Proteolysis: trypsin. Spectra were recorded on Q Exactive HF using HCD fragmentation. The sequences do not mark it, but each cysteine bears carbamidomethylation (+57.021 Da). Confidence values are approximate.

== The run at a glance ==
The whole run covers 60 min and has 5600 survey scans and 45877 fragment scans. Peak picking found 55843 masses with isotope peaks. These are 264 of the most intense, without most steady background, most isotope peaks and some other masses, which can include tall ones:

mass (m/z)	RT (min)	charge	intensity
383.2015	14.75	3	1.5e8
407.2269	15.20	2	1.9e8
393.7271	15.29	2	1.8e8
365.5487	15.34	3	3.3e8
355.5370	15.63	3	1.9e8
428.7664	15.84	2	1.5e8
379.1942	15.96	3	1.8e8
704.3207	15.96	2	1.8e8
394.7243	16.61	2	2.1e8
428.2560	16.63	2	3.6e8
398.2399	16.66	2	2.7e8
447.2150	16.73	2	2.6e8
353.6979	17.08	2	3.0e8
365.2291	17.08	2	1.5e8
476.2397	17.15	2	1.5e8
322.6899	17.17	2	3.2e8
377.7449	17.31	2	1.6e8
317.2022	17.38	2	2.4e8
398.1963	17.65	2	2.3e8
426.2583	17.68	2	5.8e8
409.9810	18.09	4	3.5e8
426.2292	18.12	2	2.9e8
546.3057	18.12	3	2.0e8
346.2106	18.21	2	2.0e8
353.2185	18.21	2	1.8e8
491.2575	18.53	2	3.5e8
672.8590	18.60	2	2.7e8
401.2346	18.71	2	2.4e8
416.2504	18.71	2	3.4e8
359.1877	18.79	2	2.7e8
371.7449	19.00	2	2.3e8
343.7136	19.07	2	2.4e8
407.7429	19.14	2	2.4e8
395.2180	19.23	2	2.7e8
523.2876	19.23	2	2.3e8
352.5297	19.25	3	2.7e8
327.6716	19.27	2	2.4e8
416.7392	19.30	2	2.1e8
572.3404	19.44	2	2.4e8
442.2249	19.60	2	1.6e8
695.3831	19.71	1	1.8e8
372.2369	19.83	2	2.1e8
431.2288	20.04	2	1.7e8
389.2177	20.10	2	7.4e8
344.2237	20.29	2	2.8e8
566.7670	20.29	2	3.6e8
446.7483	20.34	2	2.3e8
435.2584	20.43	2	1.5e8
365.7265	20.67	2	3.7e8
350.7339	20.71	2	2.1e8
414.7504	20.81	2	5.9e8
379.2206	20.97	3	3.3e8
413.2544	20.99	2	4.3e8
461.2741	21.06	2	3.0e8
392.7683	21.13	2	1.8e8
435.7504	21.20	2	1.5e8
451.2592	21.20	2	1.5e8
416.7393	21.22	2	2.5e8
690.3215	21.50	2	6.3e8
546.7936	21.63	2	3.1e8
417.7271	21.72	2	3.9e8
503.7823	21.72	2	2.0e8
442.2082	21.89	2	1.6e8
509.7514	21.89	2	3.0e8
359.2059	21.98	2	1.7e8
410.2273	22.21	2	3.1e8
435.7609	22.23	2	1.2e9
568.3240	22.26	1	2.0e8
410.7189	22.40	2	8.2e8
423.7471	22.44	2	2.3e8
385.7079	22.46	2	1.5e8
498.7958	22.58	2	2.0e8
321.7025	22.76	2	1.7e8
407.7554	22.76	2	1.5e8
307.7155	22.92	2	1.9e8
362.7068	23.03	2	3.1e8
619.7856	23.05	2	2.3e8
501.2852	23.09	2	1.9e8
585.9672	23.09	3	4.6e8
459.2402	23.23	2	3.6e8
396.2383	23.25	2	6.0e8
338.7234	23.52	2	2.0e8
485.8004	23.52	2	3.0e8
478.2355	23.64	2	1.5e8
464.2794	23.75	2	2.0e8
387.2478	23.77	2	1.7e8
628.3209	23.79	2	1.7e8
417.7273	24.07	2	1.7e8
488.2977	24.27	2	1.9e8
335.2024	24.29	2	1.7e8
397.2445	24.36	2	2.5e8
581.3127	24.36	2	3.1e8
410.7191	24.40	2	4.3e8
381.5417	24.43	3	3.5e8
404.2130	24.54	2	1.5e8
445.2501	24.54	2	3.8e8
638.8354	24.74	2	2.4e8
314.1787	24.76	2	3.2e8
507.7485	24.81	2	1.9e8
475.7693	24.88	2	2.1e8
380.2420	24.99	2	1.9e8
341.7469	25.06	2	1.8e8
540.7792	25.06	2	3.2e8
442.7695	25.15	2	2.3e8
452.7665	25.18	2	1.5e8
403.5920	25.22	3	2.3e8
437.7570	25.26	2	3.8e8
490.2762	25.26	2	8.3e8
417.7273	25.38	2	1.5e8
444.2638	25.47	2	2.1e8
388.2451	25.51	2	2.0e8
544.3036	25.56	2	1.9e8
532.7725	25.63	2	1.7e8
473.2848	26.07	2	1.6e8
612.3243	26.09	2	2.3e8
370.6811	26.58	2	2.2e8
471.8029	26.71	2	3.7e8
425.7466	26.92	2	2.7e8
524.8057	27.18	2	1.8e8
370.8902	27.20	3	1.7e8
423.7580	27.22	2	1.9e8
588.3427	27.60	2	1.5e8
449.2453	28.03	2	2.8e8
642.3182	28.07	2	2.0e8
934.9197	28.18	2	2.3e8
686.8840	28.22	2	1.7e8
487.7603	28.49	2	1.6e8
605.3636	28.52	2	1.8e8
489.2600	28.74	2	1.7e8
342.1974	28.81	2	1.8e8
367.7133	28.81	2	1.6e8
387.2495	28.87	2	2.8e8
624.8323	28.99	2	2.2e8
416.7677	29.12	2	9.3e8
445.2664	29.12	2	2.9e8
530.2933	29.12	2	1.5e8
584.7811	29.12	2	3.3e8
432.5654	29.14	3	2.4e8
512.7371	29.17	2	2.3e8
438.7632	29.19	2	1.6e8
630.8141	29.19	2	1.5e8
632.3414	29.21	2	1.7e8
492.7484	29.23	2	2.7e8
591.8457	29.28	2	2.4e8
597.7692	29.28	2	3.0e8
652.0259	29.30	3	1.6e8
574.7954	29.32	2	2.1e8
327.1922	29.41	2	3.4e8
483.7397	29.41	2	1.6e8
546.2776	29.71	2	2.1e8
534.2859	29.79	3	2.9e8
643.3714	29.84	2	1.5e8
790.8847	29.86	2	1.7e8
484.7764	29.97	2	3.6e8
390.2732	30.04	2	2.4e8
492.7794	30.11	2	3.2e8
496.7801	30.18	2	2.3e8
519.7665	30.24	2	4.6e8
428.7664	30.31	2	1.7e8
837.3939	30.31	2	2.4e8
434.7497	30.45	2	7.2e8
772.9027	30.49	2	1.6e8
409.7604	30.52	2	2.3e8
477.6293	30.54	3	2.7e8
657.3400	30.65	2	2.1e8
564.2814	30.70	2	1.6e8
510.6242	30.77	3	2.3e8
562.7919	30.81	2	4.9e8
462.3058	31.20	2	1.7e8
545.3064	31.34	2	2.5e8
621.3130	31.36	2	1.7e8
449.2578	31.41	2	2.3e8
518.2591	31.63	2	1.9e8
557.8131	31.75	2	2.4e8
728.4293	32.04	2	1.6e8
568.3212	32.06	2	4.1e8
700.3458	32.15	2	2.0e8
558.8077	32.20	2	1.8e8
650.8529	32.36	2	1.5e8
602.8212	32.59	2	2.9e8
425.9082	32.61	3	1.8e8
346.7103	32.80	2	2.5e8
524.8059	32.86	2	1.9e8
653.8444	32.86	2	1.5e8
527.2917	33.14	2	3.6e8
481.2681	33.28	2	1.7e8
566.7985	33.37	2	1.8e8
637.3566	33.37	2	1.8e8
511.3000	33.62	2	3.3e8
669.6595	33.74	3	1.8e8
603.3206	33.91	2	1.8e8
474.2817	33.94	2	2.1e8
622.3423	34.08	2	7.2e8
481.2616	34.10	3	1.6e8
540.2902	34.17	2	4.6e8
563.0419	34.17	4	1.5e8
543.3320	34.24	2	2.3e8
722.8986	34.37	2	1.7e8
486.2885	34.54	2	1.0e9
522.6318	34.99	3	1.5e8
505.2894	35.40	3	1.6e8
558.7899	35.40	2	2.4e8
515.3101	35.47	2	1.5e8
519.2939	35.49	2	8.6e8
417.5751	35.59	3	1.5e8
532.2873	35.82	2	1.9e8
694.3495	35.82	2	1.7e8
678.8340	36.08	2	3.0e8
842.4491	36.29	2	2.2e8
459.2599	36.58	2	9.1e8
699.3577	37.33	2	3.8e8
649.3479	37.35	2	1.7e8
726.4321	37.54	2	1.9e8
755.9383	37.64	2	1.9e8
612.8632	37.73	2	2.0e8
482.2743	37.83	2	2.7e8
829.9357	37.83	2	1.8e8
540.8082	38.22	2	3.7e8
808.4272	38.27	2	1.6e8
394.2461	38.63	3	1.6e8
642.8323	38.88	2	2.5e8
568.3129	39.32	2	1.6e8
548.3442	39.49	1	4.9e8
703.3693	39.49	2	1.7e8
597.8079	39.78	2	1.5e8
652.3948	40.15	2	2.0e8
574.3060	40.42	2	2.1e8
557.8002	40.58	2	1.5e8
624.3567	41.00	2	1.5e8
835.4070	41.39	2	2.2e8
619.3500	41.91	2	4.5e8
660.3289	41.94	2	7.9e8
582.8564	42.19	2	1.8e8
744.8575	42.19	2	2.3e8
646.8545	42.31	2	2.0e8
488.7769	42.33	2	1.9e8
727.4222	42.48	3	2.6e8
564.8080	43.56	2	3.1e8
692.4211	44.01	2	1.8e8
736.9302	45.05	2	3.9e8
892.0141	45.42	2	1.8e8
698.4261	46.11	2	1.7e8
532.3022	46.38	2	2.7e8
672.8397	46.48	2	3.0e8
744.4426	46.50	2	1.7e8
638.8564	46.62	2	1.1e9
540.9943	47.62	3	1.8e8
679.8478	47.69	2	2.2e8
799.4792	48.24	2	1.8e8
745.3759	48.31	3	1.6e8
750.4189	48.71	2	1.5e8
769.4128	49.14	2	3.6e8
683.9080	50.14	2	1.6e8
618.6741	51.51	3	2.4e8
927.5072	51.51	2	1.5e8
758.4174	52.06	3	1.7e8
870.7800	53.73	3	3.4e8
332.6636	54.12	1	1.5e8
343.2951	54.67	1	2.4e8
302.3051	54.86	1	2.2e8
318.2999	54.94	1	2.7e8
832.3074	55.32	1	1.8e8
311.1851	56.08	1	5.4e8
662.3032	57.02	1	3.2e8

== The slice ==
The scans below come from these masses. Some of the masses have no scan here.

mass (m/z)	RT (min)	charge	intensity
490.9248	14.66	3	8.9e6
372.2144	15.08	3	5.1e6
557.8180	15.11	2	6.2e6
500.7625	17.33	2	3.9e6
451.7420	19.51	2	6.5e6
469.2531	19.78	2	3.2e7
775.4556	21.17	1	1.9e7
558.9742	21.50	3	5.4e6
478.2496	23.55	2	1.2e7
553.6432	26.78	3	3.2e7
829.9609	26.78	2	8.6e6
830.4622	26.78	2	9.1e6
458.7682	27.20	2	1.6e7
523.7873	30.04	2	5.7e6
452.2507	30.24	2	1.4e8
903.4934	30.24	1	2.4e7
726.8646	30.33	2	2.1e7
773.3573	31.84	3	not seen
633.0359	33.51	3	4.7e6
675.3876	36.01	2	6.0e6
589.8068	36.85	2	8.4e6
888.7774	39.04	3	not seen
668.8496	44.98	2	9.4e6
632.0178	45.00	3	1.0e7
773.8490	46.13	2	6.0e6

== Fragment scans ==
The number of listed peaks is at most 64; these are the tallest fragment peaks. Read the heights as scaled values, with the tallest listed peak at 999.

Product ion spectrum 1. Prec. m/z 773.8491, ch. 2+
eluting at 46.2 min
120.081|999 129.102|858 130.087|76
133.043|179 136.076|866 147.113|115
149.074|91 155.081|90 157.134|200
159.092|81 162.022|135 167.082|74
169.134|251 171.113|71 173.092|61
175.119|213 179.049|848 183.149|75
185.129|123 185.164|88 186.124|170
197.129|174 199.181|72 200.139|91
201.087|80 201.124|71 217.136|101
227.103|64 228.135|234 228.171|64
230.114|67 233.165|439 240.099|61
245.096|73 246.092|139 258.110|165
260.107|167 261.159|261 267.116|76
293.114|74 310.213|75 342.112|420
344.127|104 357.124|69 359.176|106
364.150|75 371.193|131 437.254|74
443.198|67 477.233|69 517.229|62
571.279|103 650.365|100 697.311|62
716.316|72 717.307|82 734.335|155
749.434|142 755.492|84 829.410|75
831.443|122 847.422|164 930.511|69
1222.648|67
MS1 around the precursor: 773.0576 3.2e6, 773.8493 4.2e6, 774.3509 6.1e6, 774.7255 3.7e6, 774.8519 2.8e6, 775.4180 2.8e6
Labelled peaks:
179.049  y1 +C
342.112  y2 +Y
258.110  b2 +QE
371.193  b3 +L
734.335  b6 +YEA
847.422  b7 +I
240.099  b2-18
517.229  b4-17
717.307  b6-17
829.410  b7-18
230.114  a2
359.176  int. LNM
364.150  int. YEA
477.233  int. LYEA
133.043  imm. C(cam)
136.076  imm. Y
Candidate peptides:
#1 QELYEAILNMYC - 99%

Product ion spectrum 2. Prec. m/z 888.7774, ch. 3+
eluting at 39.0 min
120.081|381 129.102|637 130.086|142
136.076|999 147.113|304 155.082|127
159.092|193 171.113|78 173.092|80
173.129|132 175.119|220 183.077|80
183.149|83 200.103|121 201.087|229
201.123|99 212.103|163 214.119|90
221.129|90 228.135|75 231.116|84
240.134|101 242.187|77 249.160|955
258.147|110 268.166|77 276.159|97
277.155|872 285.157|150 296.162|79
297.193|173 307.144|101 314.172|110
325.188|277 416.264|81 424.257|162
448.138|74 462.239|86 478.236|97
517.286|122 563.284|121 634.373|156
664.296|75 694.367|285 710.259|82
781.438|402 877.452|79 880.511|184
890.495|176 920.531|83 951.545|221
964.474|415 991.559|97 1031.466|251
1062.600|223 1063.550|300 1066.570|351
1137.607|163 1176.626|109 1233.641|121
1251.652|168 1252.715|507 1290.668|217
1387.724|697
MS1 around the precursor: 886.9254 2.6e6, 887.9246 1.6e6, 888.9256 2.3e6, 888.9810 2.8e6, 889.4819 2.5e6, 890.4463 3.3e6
Labelled peaks:
147.113  y1 +K
276.159  y2 +E
478.236  y4 +AM
664.296  y6 +AD
1176.626  y11
201.087  b2 +EA
314.172  b3 +I
129.102  y1-18
130.086  y1-17
258.147  y2-18
183.077  b2-18
296.162  b3-18
173.092  a2
Candidate peptides:
#1 EAIAQVASVSSADEETGKLIADAMEK picked at isotope +1 - 90%

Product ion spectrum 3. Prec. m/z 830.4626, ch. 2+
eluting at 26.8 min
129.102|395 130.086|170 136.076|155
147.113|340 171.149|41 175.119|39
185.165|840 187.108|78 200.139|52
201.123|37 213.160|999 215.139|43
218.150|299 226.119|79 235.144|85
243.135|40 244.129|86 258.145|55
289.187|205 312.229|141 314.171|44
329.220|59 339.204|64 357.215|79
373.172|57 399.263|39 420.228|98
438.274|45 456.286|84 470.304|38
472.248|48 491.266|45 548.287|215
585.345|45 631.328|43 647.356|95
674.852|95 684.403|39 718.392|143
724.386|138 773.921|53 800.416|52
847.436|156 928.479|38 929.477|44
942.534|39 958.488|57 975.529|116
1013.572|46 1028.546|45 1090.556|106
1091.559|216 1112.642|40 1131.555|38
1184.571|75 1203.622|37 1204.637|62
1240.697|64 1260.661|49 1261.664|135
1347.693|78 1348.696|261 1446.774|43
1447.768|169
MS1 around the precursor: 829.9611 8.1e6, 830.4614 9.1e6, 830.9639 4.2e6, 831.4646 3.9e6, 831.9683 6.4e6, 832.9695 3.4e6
Labelled peaks:
147.113  y1 +K
218.150  y2 +A
289.187  y3 +A
420.228  y4 +M
491.266  y5 +A
548.287  y6 +G
647.356  y7 +V
718.392  y8 +A
847.436  y9 +E
975.529  y10 +K
1090.556  y11 +D
1260.661  y13 +GI
1347.693  y14 +S
1446.774  y15 +V
213.160  b2 +IV
312.229  b3 +V
399.263  b4 +S
456.286  b5 +G
129.102  y1-18
130.086  y1-17
200.139  y2-18
201.123  y2-17
438.274  b5-18
185.165  a2
187.108  int. VS
244.129  int. DK
258.145  int. KE
357.215  int. IDK
373.172  int. DKE
1091.559  y11 isotope
1261.664  y13 isotope
1348.696  y14 isotope
1447.768  y15 isotope
Candidate peptides:
#1 IVVSGIDKEAVGAMAAK picked at isotope +1 - 99%

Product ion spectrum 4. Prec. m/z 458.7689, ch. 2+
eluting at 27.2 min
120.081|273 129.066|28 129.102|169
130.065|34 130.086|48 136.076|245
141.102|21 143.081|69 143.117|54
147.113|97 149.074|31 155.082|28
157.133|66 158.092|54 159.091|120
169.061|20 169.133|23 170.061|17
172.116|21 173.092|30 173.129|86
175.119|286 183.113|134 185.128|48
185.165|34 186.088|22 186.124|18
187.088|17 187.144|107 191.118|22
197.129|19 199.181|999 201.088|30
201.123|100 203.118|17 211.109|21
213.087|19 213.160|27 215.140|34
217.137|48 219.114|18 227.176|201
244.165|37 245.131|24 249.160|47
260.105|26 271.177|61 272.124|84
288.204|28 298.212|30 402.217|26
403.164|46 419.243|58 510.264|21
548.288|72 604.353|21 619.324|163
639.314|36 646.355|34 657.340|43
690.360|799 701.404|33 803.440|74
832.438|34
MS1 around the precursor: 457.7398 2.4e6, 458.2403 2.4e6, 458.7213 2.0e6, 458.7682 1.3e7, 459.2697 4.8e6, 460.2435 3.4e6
Labelled peaks:
175.119  y1 +R
288.204  y2 +I
419.243  y3 +M
548.288  y4 +E
619.324  y5 +A
690.360  y6 +A
803.440  y7 +I
227.176  b2 +LI
298.212  b3 +A
158.092  y1-17
271.177  y2-17
402.217  y3-17
199.181  a2
143.081  int. AA
157.133  int. IA-28
173.092  int. AE-28
185.128  int. IA
201.088  int. AE
217.137  int. MI-28
245.131  int. MI
272.124  int. AAE
403.164  int. AAEM
Candidate peptides:
#1 LIAAEMIR - 99%

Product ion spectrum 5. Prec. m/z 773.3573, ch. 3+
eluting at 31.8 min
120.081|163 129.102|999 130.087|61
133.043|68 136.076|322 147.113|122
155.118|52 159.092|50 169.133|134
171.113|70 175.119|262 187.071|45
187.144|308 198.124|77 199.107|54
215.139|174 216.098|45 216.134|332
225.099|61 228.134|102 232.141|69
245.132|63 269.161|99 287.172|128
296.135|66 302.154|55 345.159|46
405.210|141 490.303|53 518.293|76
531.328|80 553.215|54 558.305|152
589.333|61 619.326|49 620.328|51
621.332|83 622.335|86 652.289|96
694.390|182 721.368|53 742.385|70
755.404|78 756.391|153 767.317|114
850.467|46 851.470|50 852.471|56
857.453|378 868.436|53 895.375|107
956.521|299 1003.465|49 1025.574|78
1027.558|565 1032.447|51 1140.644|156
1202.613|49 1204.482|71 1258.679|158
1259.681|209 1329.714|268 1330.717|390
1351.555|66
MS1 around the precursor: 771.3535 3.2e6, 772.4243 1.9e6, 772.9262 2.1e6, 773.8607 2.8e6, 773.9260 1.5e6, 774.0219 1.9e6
Labelled peaks:
175.119  y1 +R
652.289  y5
767.317  y6 +D
895.375  y7 +Q
1204.482  y10 +GDH
1351.555  y11 +F
215.139  b2 +TL
694.390  b7
187.144  a2
120.081  imm. F
133.043  imm. C(cam)
Candidate peptides:
#1 TLASHALCIFGDHQDVMSCR - 99%

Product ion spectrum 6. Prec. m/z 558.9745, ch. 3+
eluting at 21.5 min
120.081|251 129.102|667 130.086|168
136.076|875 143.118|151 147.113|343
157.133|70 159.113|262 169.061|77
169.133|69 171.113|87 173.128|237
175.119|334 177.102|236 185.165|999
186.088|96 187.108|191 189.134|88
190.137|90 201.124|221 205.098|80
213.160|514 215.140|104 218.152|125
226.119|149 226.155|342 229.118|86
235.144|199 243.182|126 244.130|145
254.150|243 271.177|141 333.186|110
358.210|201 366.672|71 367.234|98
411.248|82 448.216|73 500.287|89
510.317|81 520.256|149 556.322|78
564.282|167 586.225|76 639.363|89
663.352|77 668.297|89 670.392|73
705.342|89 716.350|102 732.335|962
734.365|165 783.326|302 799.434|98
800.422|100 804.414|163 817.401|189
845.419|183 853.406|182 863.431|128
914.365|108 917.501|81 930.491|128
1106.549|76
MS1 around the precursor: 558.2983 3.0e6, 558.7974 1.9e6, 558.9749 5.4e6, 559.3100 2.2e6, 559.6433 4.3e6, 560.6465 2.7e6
Labelled peaks:
147.113  y1 +K
218.152  y2 +A
564.282  y6
663.352  y7 +V
863.431  y9 +EA
1106.549  y11 +DK
213.160  b2 +IV
556.322  b11^2+
129.102  y1-18
130.086  y1-17
201.124  y2-17
271.177  y3-18
500.287  y6-64
670.392  y8-64
799.434  y9-64
845.419  y9-18
185.165  a2
226.119  int. VSG-18
244.130  int. VSG
Candidate peptides:
#1 IVVSGIDKEAVGAM(+15.99)AAK - 90%

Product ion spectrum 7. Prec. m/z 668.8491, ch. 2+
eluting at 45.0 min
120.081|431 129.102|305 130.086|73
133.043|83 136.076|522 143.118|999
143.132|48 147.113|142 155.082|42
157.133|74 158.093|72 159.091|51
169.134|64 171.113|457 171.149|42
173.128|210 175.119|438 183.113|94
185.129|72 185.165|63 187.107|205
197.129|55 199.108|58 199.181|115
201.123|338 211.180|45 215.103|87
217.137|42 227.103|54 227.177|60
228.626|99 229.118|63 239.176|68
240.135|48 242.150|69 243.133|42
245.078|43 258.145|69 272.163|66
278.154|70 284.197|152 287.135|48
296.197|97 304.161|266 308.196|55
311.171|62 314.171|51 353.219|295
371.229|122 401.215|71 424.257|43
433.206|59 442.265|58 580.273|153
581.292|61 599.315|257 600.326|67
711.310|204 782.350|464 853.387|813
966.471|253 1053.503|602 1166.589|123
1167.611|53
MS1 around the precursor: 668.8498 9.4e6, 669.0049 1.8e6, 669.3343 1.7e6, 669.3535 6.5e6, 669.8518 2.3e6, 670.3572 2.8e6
Labelled peaks:
175.119  y1 +R
304.161  y2 +E
433.206  y3 +E
580.273  y4 +F
711.310  y5 +M
782.350  y6 +A
853.387  y7 +A
966.471  y8 +L
1053.503  y9 +S
1166.589  y10 +L
171.113  b2 +GI
284.197  b3 +L
371.229  b4 +S
158.093  y1-17
287.135  y2-17
353.219  b4-18
143.118  a2
157.133  int. LA-28
173.128  int. LS-28
183.113  int. LS-18
185.129  int. LA
199.181  int. IL-28
201.123  int. LS
227.177  int. IL
120.081  imm. F
Candidate peptides:
#1 GILSLAAMFEER - 75%

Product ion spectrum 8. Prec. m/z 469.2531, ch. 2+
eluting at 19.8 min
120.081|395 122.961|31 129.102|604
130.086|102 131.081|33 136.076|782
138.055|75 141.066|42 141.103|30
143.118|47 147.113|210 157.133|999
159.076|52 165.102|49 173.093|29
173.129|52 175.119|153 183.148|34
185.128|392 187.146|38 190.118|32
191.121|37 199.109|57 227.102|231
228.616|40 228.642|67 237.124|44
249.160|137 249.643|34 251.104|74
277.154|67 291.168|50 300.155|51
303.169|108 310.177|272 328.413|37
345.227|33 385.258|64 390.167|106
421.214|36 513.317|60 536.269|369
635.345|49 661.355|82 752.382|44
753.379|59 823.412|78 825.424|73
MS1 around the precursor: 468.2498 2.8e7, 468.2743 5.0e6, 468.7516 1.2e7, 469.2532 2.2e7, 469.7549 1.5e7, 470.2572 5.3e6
Labelled peaks: no ion series assigned
Candidate peptides: no peptide assigned

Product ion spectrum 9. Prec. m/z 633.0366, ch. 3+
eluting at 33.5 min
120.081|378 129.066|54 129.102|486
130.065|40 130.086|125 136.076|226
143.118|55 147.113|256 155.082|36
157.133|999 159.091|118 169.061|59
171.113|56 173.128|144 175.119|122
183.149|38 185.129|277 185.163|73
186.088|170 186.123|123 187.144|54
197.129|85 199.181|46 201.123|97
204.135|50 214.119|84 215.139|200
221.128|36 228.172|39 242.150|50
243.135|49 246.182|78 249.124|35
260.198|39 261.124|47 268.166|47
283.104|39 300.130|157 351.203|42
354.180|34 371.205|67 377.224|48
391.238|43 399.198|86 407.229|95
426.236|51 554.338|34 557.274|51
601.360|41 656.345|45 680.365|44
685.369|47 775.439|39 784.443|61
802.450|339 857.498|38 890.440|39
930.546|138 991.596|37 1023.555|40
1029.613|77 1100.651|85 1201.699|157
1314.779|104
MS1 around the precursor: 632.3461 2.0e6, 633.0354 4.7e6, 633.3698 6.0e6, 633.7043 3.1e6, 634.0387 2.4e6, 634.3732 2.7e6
Labelled peaks:
147.113  y1 +K
246.182  y2 +V
377.224  y3 +M
802.450  y7
930.546  y8 +K
1029.613  y9 +V
1100.651  y10 +A
1201.699  y11 +T
1314.779  y12 +L
185.129  b2 +AL
242.150  b3 +G
129.102  y1-18
130.086  y1-17
228.172  y2-18
784.443  y7-18
157.133  a2
143.118  int. LG-28
171.113  int. LG
186.088  int. GQ
186.123  int. NV-28
187.144  int. LT-28
197.129  int. LT-18
214.119  int. NV
215.139  int. LT
300.130  int. GQN
399.198  int. GQNV
426.236  int. PSQL
557.274  int. PSQLM
656.345  int. PSQLMV
Candidate peptides:
#1 ALGQNVLTAVKPSQLMVK - 50%
#2 AIGQNVLTAVKPSQLMVK - 50%
Mass alone cannot separate the I and L versions.

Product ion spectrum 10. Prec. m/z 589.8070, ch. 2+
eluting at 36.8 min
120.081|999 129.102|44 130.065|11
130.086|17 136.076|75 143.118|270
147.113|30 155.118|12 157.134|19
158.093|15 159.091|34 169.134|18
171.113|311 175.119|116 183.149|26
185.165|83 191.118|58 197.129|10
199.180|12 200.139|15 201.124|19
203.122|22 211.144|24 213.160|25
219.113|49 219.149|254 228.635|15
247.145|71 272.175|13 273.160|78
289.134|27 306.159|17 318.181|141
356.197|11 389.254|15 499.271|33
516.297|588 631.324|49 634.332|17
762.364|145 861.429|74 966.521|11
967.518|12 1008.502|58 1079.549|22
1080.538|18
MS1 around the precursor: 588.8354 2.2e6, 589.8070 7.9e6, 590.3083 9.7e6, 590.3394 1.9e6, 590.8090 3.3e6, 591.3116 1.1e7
Labelled peaks:
175.119  y1 +R
306.159  y2 +M
516.297  y4 +PI
631.324  y5 +D
762.364  y6 +M
861.429  y7 +V
1008.502  y8 +F
171.113  b2 +VA
318.181  b3 +F
158.093  y1-17
289.134  y2-17
499.271  y4-17
143.118  a2
183.149  int. PI-28
191.118  int. AF-28
211.144  int. PI
219.113  int. AF
219.149  int. FV-28
247.145  int. FV
120.081  imm. F
Candidate peptides:
#1 VAFVMDPIMR - 99%

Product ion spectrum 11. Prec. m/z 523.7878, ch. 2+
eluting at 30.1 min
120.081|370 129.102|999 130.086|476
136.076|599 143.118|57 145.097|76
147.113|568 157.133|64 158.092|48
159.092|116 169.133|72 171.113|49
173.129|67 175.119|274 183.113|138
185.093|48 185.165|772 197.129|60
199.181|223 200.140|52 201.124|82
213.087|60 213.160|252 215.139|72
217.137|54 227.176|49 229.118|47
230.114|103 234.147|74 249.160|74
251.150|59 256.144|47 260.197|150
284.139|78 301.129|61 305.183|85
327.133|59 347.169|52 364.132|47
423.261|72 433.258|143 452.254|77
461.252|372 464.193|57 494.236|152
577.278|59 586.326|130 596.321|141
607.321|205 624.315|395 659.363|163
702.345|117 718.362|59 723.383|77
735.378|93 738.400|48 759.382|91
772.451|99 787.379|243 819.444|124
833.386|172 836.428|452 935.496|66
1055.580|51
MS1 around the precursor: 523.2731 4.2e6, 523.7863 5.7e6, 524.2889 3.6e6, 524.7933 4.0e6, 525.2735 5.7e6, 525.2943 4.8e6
Labelled peaks:
147.113  y1 +K
260.197  y2 +I
423.261  y3 +Y
586.326  y4 +Y
723.383  y5 +H
461.252  b4
624.315  b5 +Y
787.379  b6 +Y
129.102  y1-18
130.086  y1-17
819.444  y6-17
183.113  a2
433.258  a4
596.321  a5
759.382  a6
464.193  int. HYY
577.278  int. LHYY
136.076  imm. Y
Candidate peptides:
#1 (-17.03)-QVLHYYIK - 99%

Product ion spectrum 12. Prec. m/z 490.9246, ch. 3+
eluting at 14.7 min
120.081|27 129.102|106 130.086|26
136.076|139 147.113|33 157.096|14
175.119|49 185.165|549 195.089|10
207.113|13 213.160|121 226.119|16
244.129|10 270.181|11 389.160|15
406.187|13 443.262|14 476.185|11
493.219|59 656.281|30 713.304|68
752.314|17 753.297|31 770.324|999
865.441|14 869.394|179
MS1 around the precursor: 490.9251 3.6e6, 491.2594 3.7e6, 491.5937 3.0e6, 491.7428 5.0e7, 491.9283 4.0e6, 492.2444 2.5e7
Labelled peaks:
147.113  y1 +K
865.441  y8
443.262  b5
129.102  y1-18
130.086  y1-17
120.081  imm. F
136.076  imm. Y
Candidate peptides:
#1 KGSVAYGADKEAFK - 60%

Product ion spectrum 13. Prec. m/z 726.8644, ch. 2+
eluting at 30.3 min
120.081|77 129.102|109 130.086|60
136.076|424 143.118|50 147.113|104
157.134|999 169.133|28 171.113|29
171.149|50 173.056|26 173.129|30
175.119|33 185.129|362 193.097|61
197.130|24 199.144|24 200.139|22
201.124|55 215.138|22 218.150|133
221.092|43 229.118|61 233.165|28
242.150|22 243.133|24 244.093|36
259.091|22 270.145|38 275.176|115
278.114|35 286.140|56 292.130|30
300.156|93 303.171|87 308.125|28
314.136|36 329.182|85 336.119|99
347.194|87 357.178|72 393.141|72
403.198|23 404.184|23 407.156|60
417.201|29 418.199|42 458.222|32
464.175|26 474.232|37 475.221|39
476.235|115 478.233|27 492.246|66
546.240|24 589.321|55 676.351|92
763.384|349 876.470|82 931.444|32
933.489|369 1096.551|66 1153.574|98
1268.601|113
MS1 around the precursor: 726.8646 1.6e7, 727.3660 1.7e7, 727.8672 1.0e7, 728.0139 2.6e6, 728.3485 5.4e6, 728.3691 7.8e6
Labelled peaks:
147.113  y1 +K
218.150  y2 +A
347.194  y3 +E
476.235  y4 +E
589.321  y5 +L
676.351  y6 +S
763.384  y7 +S
876.470  y8 +I
933.489  y9 +G
1096.551  y10 +Y
1153.574  y11 +G
1268.601  y12 +D
185.129  b2 +AL
300.156  b3 +D
357.178  b4 +G
129.102  y1-18
130.086  y1-17
200.139  y2-18
201.124  y2-17
329.182  y3-18
458.222  y4-18
157.134  a2
143.118  int. GI-28
171.113  int. GI
173.056  int. DG
193.097  int. GY-28
215.138  int. LE-28
221.092  int. GY
229.118  int. LD
243.133  int. LE
259.091  int. EE
278.114  int. GYG
286.140  int. LDG
336.119  int. DGY
393.141  int. DGYG
417.201  int. SSLE
136.076  imm. Y
Candidate peptides:
#1 ALDGYGISSLEEAK - 99%

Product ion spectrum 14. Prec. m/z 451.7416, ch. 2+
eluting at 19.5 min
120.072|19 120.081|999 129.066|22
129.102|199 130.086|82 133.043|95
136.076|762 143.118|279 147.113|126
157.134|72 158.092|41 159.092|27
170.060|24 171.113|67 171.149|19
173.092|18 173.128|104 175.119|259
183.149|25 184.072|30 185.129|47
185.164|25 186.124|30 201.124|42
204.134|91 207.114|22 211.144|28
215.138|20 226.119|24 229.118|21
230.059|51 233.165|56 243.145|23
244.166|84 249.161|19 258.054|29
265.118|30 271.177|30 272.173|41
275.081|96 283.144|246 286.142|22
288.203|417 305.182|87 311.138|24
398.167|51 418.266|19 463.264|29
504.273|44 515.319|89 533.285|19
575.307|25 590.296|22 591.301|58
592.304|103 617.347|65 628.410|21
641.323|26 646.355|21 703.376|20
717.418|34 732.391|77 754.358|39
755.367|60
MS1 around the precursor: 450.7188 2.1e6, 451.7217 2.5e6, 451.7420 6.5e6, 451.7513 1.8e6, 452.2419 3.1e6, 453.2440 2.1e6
Labelled peaks:
147.113  y1 +K
204.134  y2 +G
305.182  y3 +T
418.266  y4 +L
515.319  y5 +P
275.081  b2 +CN
129.102  y1-18
130.086  y1-17
186.124  y2-18
201.124  y4-17^2+
249.161  y5-18^2+
258.054  b2-17
133.043  a1
Candidate peptides:
#1 CNLPLTGK - 90%

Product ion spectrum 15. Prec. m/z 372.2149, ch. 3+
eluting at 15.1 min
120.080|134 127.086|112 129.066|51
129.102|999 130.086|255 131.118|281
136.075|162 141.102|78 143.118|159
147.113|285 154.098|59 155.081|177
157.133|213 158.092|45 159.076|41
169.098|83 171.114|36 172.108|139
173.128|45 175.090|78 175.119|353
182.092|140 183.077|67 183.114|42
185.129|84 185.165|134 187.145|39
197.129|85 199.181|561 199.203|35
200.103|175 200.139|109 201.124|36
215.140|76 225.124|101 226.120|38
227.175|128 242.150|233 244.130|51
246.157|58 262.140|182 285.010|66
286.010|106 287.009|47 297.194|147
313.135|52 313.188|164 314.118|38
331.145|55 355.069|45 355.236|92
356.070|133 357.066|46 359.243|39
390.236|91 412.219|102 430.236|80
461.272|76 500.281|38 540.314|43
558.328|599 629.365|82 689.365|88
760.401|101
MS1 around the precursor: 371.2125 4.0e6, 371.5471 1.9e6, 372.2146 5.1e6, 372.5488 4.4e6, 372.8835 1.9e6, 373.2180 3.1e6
Labelled peaks:
147.113  y1 +K
262.140  y2 +D
390.236  y3 +K
461.272  y4 +A
558.328  y5 +P
689.365  y6 +M
760.401  y7 +A
227.175  b2 +IL
355.236  b3 +Q
129.102  y1-18
130.086  y1-17
244.130  y2-18
540.314  y5-18
199.181  a2
297.194  int. PAK
313.188  int. LQA
331.145  int. QAM
412.219  int. PAKD
Candidate peptides:
#1 ILQAMPAKDK - 99%

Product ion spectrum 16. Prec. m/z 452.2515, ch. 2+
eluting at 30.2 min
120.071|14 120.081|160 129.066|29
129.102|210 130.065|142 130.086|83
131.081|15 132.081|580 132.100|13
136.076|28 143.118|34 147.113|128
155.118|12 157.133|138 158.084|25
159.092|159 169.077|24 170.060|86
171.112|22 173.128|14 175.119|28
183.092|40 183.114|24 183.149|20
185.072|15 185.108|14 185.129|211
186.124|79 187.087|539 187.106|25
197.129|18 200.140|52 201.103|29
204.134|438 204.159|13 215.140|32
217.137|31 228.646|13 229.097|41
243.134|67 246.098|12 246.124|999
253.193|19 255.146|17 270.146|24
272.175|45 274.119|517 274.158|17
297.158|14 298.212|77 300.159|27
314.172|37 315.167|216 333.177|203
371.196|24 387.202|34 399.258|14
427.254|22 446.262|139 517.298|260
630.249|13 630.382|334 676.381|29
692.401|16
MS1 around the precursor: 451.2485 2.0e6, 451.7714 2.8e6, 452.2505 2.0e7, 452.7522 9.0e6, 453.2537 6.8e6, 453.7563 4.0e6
Labelled peaks:
147.113  y1 +K
204.134  y2 +G
333.177  y3 +E
446.262  y4 +L
517.298  y5 +A
630.382  y6 +L
274.119  b2 +SW
387.202  b3 +L
129.102  y1-18
130.086  y1-17
186.124  y2-18
187.106  y2-17
315.167  y3-18
246.124  a2
157.133  int. LA-28
185.129  int. LA
215.140  int. LE-28
243.134  int. LE
298.212  int. LAL
314.172  int. ALE
427.254  int. LALE
159.092  imm. W
Candidate peptides:
#1 SWLALEGK - 95%

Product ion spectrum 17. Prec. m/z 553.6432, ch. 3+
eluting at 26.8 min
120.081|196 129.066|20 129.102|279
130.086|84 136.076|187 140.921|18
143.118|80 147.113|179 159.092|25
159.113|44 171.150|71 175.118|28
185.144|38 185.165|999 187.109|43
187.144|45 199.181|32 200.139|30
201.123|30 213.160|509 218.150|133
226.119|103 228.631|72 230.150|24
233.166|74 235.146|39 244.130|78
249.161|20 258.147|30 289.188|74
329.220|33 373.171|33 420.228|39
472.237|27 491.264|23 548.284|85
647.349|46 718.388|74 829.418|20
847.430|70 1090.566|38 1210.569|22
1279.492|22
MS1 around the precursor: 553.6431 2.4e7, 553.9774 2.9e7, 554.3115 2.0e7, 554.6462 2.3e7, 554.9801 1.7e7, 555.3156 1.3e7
Relative to scan 6, the neutral mass is about 15.99 Da lighter. Shared peaks include scan 6's b2, y1 and y2. Moved by the same mass: that scan's y6 to 548.284, y7 to 647.349, y9 to 847.430, y11 to 1090.566.
Labelled peaks:
147.113  y1 +K
218.150  y2 +A
289.188  y3 +A
420.228  y4 +M
491.264  y5 +A
548.284  y6 +G
647.349  y7 +V
718.388  y8 +A
847.430  y9 +E
1090.566  y11 +DK
213.160  b2 +IV
129.102  y1-18
130.086  y1-17
200.139  y2-18
201.123  y2-17
829.418  y9-18
185.165  a2
129.066  int. GA
159.113  int. VS-28
187.109  int. VS
230.150  int. KE-28
244.130  int. DK
258.147  int. KE
373.171  int. DKE
Candidate peptides:
#1 IVVSGIDKEAVGAMAAK - 99%

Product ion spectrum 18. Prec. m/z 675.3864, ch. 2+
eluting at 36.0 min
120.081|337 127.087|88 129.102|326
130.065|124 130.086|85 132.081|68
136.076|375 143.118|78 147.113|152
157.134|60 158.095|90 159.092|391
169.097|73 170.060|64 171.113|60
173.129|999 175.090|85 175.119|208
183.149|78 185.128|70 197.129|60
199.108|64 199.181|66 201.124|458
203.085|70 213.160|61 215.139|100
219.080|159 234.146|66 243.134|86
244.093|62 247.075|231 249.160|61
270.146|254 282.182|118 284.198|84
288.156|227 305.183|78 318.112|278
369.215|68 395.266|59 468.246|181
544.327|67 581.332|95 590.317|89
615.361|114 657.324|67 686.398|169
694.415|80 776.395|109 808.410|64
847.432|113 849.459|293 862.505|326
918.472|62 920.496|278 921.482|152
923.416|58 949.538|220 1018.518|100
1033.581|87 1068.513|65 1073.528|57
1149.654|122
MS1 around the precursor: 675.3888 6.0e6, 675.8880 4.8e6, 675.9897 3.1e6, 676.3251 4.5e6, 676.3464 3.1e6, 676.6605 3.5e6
Labelled peaks:
147.113  y1 +K
305.183  y3 +SA
468.246  y4 +Y
581.332  y5 +I
694.415  y6 +L
862.505  y8 +PA
949.538  y9 +S
1149.654  y11 +SL
201.124  b2 +SL
288.156  b3 +S
129.102  y1-18
130.086  y1-17
270.146  b3-18
173.129  a2
282.182  int. PAL
369.215  int. LSPA
395.266  int. PALI
136.076  imm. Y
Candidate peptides:
#1 SLSLSPALIYSAK - 99%

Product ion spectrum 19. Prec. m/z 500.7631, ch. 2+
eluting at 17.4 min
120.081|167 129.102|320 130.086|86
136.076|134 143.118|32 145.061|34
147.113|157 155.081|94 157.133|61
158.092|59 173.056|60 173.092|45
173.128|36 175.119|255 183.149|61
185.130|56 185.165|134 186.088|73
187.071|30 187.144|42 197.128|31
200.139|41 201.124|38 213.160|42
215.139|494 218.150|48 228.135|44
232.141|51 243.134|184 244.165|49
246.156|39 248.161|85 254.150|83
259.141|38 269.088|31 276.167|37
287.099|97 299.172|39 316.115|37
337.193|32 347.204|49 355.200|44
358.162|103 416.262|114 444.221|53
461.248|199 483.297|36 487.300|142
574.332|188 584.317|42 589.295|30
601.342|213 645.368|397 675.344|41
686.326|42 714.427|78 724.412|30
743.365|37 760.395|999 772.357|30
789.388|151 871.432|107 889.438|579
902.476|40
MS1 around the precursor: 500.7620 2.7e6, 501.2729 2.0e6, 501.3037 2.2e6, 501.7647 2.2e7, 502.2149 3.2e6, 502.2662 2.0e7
Labelled peaks:
175.119  y1 +R
246.156  y2 +A
416.262  y4 +GL
487.300  y5 +A
601.342  y6 +N
714.427  y7 +L
173.056  b2 +DG
287.099  b3 +N
158.092  y1-17
584.317  y6-17
269.088  b3-18
145.061  a2
Candidate peptides:
#1 DGNLNAGLAR - 99%

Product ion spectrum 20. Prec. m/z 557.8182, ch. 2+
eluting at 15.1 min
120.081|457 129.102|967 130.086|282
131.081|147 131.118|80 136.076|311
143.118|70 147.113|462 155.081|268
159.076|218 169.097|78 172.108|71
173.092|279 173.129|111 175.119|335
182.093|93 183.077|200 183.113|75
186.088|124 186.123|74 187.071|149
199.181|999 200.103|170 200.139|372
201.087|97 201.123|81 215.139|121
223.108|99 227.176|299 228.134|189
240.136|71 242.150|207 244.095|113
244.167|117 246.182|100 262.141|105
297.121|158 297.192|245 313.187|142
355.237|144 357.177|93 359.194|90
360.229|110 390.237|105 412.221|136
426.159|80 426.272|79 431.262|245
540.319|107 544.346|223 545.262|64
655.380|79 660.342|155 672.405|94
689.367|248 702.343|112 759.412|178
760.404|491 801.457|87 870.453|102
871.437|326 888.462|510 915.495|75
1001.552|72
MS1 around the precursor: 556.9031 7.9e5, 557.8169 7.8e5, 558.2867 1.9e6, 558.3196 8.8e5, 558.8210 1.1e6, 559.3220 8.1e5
Same neutral mass as scan 15, in a different charge state and at about the same time. Recurring here: that scan's b2, b3, y1, y2, y3, y6 and y7.
Labelled peaks:
147.113  y1 +K
262.141  y2 +D
390.237  y3 +K
689.367  y6 +MPA
760.404  y7 +A
888.462  y8 +Q
1001.552  y9 +L
227.176  b2 +IL
355.237  b3 +Q
426.272  b4 +A
129.102  y1-18
130.086  y1-17
540.319  y5-18
870.453  y8-18
871.437  y8-17
199.181  a2
297.192  int. PAK
313.187  int. LQA
412.221  int. PAKD
Candidate peptides:
#1 ILQAMPAKDK - 99%

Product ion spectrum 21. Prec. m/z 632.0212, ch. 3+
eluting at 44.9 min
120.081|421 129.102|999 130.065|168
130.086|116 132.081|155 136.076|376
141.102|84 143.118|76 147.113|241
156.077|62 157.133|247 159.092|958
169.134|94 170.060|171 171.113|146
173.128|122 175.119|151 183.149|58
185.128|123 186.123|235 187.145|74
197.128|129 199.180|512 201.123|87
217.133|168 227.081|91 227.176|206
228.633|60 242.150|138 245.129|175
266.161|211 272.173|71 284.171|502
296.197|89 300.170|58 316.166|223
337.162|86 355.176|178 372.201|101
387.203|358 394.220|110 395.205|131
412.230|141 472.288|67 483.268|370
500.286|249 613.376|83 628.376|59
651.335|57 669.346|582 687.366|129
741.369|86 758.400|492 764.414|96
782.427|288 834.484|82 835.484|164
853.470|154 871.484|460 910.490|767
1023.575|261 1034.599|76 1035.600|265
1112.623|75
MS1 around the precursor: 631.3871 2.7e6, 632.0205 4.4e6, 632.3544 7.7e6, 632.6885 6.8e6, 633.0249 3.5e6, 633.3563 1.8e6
Labelled peaks:
147.113  y1 +K
284.171  y2 +H
412.230  y3 +Q
483.268  y4 +A
669.346  y5 +W
782.427  y6 +L
853.470  y7 +A
910.490  y8 +G
1023.575  y9 +L
372.201  b3 +WGK
687.366  b6 +PFA
758.400  b7 +A
871.484  b8 +L
1112.623  b11 +LGA
129.102  y1-18
130.086  y1-17
266.161  y2-18
394.220  y3-18
395.205  y3-17
355.176  b3-17
741.369  b7-17
143.118  int. LG-28
157.133  int. AL-28
171.113  int. LG
185.128  int. AL
186.123  int. GK
199.180  int. LL-28
217.133  int. PF-28
227.176  int. LL
242.150  int. LGA
245.129  int. PF
300.170  int. LW
316.166  int. PFA
337.162  int. AQH
387.203  int. PFAA
500.286  int. PFAAL
120.081  imm. F
159.092  imm. W
Candidate peptides:
#1 WGKPFAALLGALWAQHK - 99%

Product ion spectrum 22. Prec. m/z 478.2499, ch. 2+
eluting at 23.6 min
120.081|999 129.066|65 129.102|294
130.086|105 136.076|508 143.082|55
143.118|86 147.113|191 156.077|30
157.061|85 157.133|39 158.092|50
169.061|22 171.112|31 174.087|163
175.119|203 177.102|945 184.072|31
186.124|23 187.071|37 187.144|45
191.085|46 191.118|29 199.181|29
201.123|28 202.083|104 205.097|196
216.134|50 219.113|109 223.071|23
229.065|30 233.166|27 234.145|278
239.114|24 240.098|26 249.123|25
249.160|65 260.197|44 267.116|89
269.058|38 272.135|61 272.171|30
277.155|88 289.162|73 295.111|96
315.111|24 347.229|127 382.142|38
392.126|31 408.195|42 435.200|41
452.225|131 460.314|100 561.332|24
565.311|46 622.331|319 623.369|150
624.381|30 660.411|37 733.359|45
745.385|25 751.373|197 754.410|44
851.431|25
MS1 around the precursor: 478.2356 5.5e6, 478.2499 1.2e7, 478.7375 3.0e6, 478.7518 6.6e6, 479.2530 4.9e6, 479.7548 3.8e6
Labelled peaks:
147.113  y1 +K
234.145  y2 +S
347.229  y3 +I
460.314  y4 +L
202.083  b2 +NS
129.102  y1-18
130.086  y1-17
216.134  y2-18
184.072  b2-18
315.111  b3-18
174.087  a2
382.142  int. SMY
408.195  int. MYL
136.076  imm. Y
Candidate peptides:
#1 NSMYLISK - 99%
Likely also present: GFEGLYNR [z=2] - y1 175.119, b2 205.097, y2 289.162, y3 452.225, y4 565.311, y5 622.331, y6 751.373

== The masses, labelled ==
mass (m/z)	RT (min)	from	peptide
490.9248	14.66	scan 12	KGSVAYGADKEAFK (uncertain)
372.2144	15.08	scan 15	ILQAMPAKDK
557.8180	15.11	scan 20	ILQAMPAKDK
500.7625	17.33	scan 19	DGNLNAGLAR
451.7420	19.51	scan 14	CNLPLTGK
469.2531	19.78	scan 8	unknown
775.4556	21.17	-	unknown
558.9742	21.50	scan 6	IVVSGIDKEAVGAM(+15.99)AAK
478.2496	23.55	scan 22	NSMYLISK
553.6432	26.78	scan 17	IVVSGIDKEAVGAMAAK
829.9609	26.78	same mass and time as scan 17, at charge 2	IVVSGIDKEAVGAMAAK
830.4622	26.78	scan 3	IVVSGIDKEAVGAMAAK picked at isotope +1
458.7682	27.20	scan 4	LIAAEMIR
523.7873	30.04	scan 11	(-17.03)-QVLHYYIK
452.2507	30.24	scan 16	SWLALEGK
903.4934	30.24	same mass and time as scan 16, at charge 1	SWLALEGK
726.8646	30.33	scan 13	ALDGYGISSLEEAK
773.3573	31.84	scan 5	TLASHALCIFGDHQDVMSCR
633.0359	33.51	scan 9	ALGQNVLTAVKPSQLMVK (I or L uncertain)
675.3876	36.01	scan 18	SLSLSPALIYSAK
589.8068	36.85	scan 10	VAFVMDPIMR
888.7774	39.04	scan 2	EAIAQVASVSSADEETGKLIADAMEK picked at isotope +1
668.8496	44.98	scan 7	GILSLAAMFEER (uncertain)
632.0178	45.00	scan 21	WGKPFAALLGALWAQHK
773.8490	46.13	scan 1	QELYEAILNMYC